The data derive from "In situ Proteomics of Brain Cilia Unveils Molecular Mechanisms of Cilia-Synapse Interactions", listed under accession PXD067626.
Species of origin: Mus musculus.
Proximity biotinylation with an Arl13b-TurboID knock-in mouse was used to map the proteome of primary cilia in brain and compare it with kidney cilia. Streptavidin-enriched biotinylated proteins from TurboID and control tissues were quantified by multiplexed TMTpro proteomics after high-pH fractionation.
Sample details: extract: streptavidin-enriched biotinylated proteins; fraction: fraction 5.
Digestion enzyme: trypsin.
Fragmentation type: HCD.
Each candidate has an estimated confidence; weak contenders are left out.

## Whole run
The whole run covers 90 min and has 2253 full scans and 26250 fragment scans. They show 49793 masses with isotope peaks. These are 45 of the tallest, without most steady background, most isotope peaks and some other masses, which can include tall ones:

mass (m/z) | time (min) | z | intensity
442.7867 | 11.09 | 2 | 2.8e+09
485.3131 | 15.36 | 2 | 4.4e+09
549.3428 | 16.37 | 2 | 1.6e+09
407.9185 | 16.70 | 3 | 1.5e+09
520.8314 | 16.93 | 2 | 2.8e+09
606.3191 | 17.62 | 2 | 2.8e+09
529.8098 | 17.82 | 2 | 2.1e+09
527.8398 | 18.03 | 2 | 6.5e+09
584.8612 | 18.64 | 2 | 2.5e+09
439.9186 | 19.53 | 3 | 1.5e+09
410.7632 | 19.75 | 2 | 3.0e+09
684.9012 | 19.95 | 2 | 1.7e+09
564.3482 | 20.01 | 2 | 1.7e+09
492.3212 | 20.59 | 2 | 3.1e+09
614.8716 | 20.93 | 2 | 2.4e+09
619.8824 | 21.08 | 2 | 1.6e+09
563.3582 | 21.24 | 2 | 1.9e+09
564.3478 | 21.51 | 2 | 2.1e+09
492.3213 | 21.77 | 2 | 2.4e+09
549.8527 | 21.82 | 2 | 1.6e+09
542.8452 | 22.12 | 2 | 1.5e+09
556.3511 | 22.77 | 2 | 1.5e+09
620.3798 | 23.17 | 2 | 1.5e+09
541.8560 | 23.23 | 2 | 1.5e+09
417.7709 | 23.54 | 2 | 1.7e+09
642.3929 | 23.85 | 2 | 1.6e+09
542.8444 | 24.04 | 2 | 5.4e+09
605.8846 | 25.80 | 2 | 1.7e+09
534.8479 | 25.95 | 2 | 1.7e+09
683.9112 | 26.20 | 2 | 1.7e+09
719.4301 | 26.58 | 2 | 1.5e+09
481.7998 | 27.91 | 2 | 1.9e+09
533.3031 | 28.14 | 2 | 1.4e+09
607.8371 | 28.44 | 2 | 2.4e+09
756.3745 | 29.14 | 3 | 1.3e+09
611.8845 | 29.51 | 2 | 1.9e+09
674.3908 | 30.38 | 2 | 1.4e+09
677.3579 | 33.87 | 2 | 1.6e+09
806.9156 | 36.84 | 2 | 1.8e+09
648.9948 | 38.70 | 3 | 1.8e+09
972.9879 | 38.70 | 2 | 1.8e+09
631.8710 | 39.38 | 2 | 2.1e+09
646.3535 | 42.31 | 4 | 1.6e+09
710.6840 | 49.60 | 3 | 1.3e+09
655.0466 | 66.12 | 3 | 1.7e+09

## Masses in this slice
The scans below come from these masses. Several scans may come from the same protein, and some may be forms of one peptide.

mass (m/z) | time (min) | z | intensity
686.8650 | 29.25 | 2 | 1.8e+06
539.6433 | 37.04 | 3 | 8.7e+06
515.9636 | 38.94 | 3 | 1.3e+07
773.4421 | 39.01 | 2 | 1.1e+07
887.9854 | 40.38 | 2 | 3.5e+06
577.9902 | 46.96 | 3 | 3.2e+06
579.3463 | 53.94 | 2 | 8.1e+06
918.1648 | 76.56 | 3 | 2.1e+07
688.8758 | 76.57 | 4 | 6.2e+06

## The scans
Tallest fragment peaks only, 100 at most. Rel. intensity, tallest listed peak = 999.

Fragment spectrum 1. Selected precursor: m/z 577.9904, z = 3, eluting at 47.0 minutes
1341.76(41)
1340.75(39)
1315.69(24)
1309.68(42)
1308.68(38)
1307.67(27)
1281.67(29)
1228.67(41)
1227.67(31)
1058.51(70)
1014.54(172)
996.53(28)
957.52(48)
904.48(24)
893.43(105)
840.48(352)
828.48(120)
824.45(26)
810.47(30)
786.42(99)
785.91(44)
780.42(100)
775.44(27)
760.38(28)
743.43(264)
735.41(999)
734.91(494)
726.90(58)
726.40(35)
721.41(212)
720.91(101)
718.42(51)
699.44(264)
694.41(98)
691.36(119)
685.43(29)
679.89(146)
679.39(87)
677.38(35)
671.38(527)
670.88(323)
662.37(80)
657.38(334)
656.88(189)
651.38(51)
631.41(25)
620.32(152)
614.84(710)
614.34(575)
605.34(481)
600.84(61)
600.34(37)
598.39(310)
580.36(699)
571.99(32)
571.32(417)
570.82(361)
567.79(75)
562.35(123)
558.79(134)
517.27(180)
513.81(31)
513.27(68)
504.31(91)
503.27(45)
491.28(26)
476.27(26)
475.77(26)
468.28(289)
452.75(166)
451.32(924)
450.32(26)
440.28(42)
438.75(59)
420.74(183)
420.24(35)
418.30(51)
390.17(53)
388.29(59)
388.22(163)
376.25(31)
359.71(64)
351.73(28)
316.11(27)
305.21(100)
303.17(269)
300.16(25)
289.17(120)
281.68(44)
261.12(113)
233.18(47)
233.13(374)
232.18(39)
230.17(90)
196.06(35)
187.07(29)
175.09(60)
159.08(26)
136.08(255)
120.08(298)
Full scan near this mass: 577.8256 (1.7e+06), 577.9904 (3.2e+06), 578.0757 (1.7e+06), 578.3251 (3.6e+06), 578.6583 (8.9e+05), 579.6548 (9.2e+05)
Proposed sequence: (+304.21)-YHLGEETFK(+304.21) (firm)
Protein: Amyloid protein-binding protein 2 (Appbp2, Q9DAX9)
Peak labels:
  120.08 immonium F
  136.08 immonium Y
  300.16 internal LGE
  303.17 b2 2+
  305.21 intact tag
  316.11 internal GEE
  359.71 b3 2+
  388.22 b4 2+
  440.28 a1
  451.32 y1
  452.75 b5 2+
  468.28 b1
  517.27 b6 2+
  558.79 b7-H2O 2+
  567.79 b7 2+
  571.99 p-H2O 3+
  598.39 y2
  605.34 b2
  699.44 y3
  718.42 b3
  775.44 b4
  810.47 y4-H2O
  828.48 y4
  904.48 b5
  957.52 y5
  996.53 y6-H2O
  1014.54 y6

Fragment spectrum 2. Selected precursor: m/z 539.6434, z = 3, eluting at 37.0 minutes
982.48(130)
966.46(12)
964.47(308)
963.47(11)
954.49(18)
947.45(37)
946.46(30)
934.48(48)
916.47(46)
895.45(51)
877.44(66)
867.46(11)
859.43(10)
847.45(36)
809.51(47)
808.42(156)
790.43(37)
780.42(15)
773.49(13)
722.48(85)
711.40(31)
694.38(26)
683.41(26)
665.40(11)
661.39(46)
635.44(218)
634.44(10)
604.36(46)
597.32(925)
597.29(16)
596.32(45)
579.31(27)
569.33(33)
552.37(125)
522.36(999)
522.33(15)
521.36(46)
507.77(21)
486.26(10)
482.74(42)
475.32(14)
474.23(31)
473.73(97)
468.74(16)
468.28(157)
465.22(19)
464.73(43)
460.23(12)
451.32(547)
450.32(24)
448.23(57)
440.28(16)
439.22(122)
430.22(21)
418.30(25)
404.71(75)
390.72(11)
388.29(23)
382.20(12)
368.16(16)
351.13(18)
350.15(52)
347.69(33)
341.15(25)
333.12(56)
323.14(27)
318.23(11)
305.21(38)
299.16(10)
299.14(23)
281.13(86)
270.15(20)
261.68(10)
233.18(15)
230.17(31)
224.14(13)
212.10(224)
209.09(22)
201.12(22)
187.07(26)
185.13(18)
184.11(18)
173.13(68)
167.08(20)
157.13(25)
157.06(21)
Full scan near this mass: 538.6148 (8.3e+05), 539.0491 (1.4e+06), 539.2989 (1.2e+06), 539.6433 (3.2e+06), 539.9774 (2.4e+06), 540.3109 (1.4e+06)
Proposed sequence: (+304.21)-YEPNSSLAK(+304.21) (firm)
Protein: 1-phosphatidylinositol 4,5-bisphosphate phosphodiesterase beta-1 (Plcb1, Q9Z1B3)
Peak labels:
  157.13 internal LA-CO
  173.13 internal SL-CO
  184.11 internal PN-CO
  185.13 internal LA
  201.12 internal SL
  212.10 internal PN
  261.68 y2 2+
  281.13 internal PNS-H2O
  299.14 internal PNS
  305.21 intact tag
  318.23 y3 2+
  323.14 internal EPN-H2O
  341.15 internal EPN
  440.28 a1
  451.32 y1
  468.28 b1
  522.36 y2
  569.33 a2
  579.31 b2-H2O
  597.32 b2
  635.44 y3
  694.38 b3
  722.48 y4
  780.42 a4
  808.42 b4
  809.51 y5
  867.46 a5
  877.44 b5-H2O
  895.45 b5
  954.49 a6
  964.47 b6-H2O
  982.48 b6

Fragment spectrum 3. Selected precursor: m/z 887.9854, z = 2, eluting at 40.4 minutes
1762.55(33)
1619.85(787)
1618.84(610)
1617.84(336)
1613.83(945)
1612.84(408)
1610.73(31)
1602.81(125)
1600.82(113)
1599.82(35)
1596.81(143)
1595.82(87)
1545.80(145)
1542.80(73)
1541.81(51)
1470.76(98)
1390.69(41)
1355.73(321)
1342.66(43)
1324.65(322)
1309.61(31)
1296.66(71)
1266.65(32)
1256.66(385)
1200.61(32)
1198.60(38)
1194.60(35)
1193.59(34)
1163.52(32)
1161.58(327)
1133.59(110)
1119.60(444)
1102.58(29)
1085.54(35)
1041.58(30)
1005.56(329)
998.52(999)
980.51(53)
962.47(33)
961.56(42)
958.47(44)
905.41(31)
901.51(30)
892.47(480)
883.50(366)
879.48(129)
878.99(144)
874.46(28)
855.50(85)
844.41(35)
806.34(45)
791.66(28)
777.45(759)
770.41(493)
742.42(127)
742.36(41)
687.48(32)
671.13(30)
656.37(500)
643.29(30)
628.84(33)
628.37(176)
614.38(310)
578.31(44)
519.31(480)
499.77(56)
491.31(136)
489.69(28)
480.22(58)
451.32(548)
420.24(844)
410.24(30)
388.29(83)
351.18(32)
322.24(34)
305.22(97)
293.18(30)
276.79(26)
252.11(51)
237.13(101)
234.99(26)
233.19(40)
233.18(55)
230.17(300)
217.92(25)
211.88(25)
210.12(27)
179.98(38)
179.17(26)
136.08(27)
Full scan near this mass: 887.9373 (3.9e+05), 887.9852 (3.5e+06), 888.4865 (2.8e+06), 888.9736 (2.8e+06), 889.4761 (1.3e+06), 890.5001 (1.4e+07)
Proposed sequence: (+304.21)-DVHNLDYYK(+304.21) (firm)
Protein: Fibroblast growth factor receptor 3 (Fgfr3, Q61851)
Peak labels:
  136.08 immonium Y
  237.13 internal VH
  252.11 internal HN
  305.22 intact tag
  351.18 internal VHN
  420.24 b1
  451.32 y1
  480.22 internal HNLD
  491.31 a2
  499.77 b6 2+
  519.31 b2
  614.38 y2
  628.37 a3
  628.84 y7 2+
  656.37 b3
  742.42 a4
  770.41 b4
  777.45 y3
  855.50 a5
  874.46 y4-H2O
  879.48 p-NH3 2+
  883.50 b5
  892.47 y4
  980.51 b6-H2O
  998.52 b6
  1005.56 y5
  1102.58 y6-NH3
  1119.60 y6
  1133.59 a7
  1161.58 b7
  1256.66 y7
  1296.66 a8
  1324.65 b8
  1355.73 y8

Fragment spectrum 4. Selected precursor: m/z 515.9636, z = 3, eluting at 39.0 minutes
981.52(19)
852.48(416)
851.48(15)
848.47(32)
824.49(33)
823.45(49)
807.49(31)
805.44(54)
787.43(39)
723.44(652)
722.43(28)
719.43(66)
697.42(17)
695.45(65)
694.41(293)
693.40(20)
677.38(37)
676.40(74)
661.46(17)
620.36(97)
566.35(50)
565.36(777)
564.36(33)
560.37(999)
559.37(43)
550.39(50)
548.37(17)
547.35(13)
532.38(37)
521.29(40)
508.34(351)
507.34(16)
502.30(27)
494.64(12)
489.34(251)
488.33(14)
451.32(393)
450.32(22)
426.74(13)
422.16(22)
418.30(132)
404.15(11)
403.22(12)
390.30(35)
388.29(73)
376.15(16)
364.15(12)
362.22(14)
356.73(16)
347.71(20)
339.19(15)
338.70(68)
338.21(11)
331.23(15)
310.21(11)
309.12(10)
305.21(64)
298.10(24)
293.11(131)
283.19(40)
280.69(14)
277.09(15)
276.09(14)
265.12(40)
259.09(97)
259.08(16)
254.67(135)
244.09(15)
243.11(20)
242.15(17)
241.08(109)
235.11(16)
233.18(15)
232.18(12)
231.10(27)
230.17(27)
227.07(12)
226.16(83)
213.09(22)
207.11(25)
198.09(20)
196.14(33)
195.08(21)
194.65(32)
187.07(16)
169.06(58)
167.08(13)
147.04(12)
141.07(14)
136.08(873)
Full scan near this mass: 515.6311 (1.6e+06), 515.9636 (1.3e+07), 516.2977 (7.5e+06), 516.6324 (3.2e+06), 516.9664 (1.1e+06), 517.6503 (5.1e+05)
Proposed sequence: (+304.21)-IAAYEEGGK(+304.21) (firm)
Protein: 1-phosphatidylinositol 4,5-bisphosphate phosphodiesterase beta-1 (Plcb1, Q9Z1B3)
Peak labels:
  136.08 immonium Y
  169.06 internal EG-H2O
  187.07 internal EG
  207.11 internal AY-CO
  226.16 y1 2+
  231.10 internal EE-CO
  235.11 internal AY
  241.08 internal EE-H2O
  244.09 internal EGG
  254.67 y2 2+
  259.09 internal EE
  265.12 internal YE-CO
  283.19 y3 2+
  293.11 internal YE
  305.21 intact tag
  338.70 y4-H2O 2+
  339.19 y4-NH3 2+
  347.71 y4 2+
  364.15 internal AYE
  390.30 a1
  403.22 y5-H2O 2+
  404.15 internal YEE-H2O
  418.30 b1
  422.16 internal YEE
  451.32 y1
  489.34 b2
  508.34 y2
  532.38 a3
  547.35 y3-H2O
  560.37 b3
  565.36 y3
  676.40 y4-H2O
  677.38 y4-NH3
  694.41 y4
  723.44 b4
  805.44 y5-H2O
  823.45 y5
  824.49 a5
  852.48 b5
  981.52 b6

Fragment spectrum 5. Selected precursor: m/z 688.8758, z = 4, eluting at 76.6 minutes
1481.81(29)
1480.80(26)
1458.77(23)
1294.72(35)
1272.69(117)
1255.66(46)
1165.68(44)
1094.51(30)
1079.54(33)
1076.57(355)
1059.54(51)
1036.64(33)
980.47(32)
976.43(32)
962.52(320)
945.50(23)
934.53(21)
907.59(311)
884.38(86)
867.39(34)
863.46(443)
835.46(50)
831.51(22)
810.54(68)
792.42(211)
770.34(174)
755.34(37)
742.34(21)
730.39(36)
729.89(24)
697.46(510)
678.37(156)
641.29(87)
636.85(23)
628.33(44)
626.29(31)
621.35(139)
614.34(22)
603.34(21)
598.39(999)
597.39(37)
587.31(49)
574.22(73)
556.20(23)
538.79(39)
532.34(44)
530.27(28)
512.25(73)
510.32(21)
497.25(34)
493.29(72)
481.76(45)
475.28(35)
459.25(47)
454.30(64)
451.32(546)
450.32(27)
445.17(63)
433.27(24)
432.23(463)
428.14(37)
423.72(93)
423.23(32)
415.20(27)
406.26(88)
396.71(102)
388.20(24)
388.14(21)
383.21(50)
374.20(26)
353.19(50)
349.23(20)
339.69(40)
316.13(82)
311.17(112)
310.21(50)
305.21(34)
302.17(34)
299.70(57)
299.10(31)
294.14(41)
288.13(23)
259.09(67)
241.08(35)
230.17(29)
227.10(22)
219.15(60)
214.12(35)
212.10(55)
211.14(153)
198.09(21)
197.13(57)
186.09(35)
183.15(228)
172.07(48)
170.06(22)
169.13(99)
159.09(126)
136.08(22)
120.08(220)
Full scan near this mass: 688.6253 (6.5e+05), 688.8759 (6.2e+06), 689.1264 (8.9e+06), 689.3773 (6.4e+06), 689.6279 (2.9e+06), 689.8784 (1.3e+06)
Proposed sequence: (+304.21)-TSQGNAVNPVWEEEPIVFK(+304.21) (firm)
Protein: 1-phosphatidylinositol 4,5-bisphosphate phosphodiesterase beta-1 (Plcb1, Q9Z1B3)
Peak labels:
  120.08 immonium F
  159.09 immonium W
  169.13 internal PV-CO
  172.07 internal GN
  183.15 internal PI-CO
  186.09 internal QG
  197.13 internal PV
  211.14 internal PI
  212.10 internal NP
  214.12 internal VN
  227.10 internal EP
  241.08 internal EE-H2O
  259.09 internal EE
  288.13 internal WE-CO
  299.70 y2 2+
  305.21 intact tag
  310.21 internal PIV
  311.17 internal VNP
  316.13 internal WE
  349.23 y3 2+
  383.21 internal PVW
  388.14 internal EEE
  406.26 b1
  445.17 internal WEE
  451.32 y1
  454.30 y5 2+
  475.28 b2-H2O
  493.29 b2
  497.25 internal NPVW
  512.25 internal PVWE
  574.22 internal WEEE
  598.39 y2
  603.34 b3-H2O
  621.35 b3
  641.29 internal PVWEE
  678.37 b4
  697.46 y3
  770.34 internal PVWEEE
  792.42 b5
  810.54 y4
  835.46 a6
  863.46 b6
  907.59 y5
  934.53 a7
  945.50 b7-NH3
  962.52 b7
  1036.64 y6
  1059.54 b8-NH3
  1076.57 b8
  1165.68 y7
  1255.66 b10-NH3
  1272.69 b10
  1294.72 y8
  1458.77 b11
  1480.80 y9
  1481.81 y9 isotope

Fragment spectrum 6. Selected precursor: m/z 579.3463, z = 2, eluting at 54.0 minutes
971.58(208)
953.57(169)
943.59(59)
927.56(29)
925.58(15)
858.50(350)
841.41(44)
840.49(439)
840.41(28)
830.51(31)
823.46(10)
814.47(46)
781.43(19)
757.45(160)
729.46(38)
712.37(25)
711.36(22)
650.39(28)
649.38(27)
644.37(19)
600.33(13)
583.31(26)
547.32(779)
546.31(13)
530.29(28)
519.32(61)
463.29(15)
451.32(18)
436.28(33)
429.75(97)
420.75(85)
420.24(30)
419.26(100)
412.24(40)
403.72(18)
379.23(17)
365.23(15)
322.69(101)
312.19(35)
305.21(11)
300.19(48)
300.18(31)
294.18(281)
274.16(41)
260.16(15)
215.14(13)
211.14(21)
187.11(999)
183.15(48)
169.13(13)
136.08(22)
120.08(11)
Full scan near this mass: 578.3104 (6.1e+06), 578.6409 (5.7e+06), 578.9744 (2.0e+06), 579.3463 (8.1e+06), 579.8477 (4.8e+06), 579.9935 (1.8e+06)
Proposed sequence: (+304.21)-NQPLTLPA (firm)
Protein: 1-phosphatidylinositol 4,5-bisphosphate phosphodiesterase beta-1 (Plcb1, Q9Z1B3)
Peak labels:
  183.15 internal PL-CO
  187.11 y2
  211.14 internal PL
  215.14 internal LT
  294.18 internal PLT-H2O
  300.19 y3
  305.21 intact tag
  312.19 internal PLT
  419.26 b1
  519.32 a2
  530.29 b2-NH3
  547.32 b2
  644.37 b3
  729.46 a4
  757.45 b4
  830.51 a5
  840.49 b5-H2O
  858.50 b5
  943.59 a6
  953.57 b6-H2O
  971.58 b6

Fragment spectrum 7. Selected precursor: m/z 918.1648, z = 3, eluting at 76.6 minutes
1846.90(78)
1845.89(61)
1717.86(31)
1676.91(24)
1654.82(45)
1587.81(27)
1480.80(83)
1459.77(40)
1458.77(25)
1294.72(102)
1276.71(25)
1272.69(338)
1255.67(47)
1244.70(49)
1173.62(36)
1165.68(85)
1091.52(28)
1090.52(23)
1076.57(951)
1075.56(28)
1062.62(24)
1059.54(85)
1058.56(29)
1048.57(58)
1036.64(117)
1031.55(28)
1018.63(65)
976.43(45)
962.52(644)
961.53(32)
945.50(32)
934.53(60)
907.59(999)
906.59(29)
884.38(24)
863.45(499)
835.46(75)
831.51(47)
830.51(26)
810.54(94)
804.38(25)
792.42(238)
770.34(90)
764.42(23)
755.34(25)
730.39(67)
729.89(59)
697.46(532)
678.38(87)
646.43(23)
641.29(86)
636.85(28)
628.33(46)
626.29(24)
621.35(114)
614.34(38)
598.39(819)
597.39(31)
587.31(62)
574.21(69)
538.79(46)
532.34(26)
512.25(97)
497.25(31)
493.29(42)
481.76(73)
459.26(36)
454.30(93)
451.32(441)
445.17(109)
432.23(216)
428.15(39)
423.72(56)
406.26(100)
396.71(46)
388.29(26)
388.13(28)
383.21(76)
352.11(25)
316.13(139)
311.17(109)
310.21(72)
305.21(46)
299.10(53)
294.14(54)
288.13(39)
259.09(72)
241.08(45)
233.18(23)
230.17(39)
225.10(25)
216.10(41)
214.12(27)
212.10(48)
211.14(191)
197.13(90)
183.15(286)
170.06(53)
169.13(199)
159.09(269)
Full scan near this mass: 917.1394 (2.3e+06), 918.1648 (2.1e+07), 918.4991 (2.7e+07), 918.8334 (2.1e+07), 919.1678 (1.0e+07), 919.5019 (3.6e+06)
Same neutral mass as scan 5, in a different charge state and at about the same time. Recurring here: that scan's y3, y4, y5, y5 2+, y6, y7, y8 and y9.
Proposed sequence: (+304.21)-TSQGNAVNPVWEEEPIVFK(+304.21) (firm)
Protein: 1-phosphatidylinositol 4,5-bisphosphate phosphodiesterase beta-1 (Plcb1, Q9Z1B3)
Peak labels:
  159.09 immonium W
  169.13 internal PV-CO
  183.15 internal PI-CO
  197.13 internal PV
  211.14 internal PI
  212.10 internal NP
  214.12 internal VN
  241.08 internal EE-H2O
  259.09 internal EE
  288.13 internal WE-CO
  305.21 intact tag
  310.21 internal PIV
  311.17 internal VNP
  316.13 internal WE
  383.21 internal PVW
  388.13 internal EEE
  406.26 b1
  445.17 internal WEE
  451.32 y1
  454.30 y5 2+
  493.29 b2
  497.25 internal NPVW
  512.25 internal PVWE
  574.21 internal WEEE
  598.39 y2
  621.35 b3
  641.29 internal PVWEE
  678.38 b4
  697.46 y3
  764.42 a5
  770.34 internal PVWEEE
  792.42 b5
  810.54 y4
  835.46 a6
  863.45 b6
  907.59 y5
  934.53 a7
  945.50 b7-NH3
  962.52 b7
  1018.63 y6-H2O
  1036.64 y6
  1048.57 a8
  1058.56 b8-H2O
  1059.54 b8-NH3
  1076.57 b8
  1165.68 y7
  1173.62 b9
  1244.70 a10
  1255.67 b10-NH3
  1272.69 b10
  1276.71 y8-H2O
  1294.72 y8
  1458.77 b11
  1459.77 b11 isotope
  1480.80 y9
  1587.81 b12
  1845.89 b14
  1846.90 b14 isotope

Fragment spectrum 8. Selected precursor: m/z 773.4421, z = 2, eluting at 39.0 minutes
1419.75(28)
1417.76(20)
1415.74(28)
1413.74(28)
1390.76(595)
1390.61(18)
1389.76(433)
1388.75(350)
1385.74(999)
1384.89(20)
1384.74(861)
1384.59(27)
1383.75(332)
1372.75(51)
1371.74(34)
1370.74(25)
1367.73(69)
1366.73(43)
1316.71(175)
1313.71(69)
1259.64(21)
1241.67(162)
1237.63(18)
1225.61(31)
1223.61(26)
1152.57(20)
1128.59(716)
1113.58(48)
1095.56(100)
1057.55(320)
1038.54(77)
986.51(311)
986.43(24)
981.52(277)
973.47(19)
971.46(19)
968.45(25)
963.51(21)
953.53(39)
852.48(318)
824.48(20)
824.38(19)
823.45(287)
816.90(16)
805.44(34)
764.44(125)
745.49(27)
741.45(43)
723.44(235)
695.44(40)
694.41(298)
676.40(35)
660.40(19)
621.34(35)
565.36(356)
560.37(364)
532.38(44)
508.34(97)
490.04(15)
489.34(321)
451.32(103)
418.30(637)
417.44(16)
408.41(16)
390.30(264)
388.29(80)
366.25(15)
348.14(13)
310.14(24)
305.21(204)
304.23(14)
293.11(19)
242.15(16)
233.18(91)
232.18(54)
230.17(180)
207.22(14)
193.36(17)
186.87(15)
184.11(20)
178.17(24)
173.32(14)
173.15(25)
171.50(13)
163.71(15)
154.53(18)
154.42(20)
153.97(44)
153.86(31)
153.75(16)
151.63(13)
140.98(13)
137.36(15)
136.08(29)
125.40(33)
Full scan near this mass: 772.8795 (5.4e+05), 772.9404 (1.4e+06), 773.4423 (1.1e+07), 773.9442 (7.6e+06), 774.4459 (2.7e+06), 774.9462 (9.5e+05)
The same neutral mass as scan 4, in a different charge state and at about the same time. Shared peaks include scan 4's b4, b5, b6, y1, y2, y3, y4 and y5.
Proposed sequence: (+304.21)-IAAYEEGGK(+304.21) (firm)
Protein: 1-phosphatidylinositol 4,5-bisphosphate phosphodiesterase beta-1 (Plcb1, Q9Z1B3)
Peak labels:
  136.08 immonium Y
  293.11 internal YE
  305.21 intact tag
  390.30 a1
  418.30 b1
  451.32 y1
  489.34 b2
  508.34 y2
  532.38 a3
  560.37 b3
  565.36 y3
  676.40 y4-H2O
  694.41 y4
  695.44 a4
  723.44 b4
  764.44 p-H2O 2+
  805.44 y5-H2O
  823.45 y5
  824.48 a5
  852.48 b5
  953.53 a6
  963.51 b6-H2O
  981.52 b6
  986.51 y6
  1038.54 b7
  1057.55 y7
  1095.56 b8
  1128.59 y8

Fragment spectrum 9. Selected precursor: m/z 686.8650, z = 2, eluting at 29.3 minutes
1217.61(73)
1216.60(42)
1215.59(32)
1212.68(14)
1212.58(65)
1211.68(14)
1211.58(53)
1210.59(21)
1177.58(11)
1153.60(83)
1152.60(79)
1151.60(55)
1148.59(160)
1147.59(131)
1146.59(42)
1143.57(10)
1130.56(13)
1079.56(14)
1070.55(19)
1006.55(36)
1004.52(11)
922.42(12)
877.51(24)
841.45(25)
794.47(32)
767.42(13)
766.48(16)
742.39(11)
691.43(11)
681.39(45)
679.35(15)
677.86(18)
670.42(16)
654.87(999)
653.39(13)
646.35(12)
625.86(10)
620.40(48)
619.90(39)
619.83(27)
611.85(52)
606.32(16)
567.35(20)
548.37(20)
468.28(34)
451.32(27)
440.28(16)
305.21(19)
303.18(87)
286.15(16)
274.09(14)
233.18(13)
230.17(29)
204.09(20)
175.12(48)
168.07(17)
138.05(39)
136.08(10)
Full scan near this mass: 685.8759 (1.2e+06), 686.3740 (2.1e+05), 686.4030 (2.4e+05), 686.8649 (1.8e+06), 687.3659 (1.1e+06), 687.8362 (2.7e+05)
Proposed sequence: (+304.21)-YVNLM(+15.99)EQR (good)
Protein: 1-phosphatidylinositol 4,5-bisphosphate phosphodiesterase beta-1 (Plcb1, Q9Z1B3)
Peak labels:
  136.08 immonium Y
  175.12 y1
  286.15 y2-NH3
  303.18 y2
  305.21 intact tag
  440.28 a1
  468.28 b1
  567.35 b2
  653.39 a3
  654.87 p-CH4SO 2+
  677.86 p-H2O 2+
  681.39 b3
  742.39 y6-CH4SO
  766.48 a4
  794.47 b4
  841.45 y7-CH4SO
  877.51 b5-CH4SO
  1006.55 b6-CH4SO
  1070.55 b6

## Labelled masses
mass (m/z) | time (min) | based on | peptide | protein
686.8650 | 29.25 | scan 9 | (+304.21)-YVNLM(+15.99)EQR | Plcb1
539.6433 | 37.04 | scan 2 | (+304.21)-YEPNSSLAK(+304.21) | Plcb1
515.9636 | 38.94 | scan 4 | (+304.21)-IAAYEEGGK(+304.21) | Plcb1
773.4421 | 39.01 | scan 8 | (+304.21)-IAAYEEGGK(+304.21) | Plcb1
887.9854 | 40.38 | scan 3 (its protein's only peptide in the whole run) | (+304.21)-DVHNLDYYK(+304.21) | Fgfr3 (rests on one peptide)
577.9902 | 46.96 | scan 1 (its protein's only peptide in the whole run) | (+304.21)-YHLGEETFK(+304.21) | Appbp2 (rests on one peptide)
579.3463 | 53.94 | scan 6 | (+304.21)-NQPLTLPA | Plcb1
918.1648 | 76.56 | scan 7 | (+304.21)-TSQGNAVNPVWEEEPIVFK(+304.21) | Plcb1
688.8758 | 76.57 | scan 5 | (+304.21)-TSQGNAVNPVWEEEPIVFK(+304.21) | Plcb1

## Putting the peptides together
- Scans 2, 4, 5, 6, 7, 8 and 9: 5 peptides of 1-phosphatidylinositol 4,5-bisphosphate phosphodiesterase beta-1 (Plcb1, Q9Z1B3). These scans cover residues 278-286, 717-735, 747-755, 781-788 and 816-823 of its 1216 residues.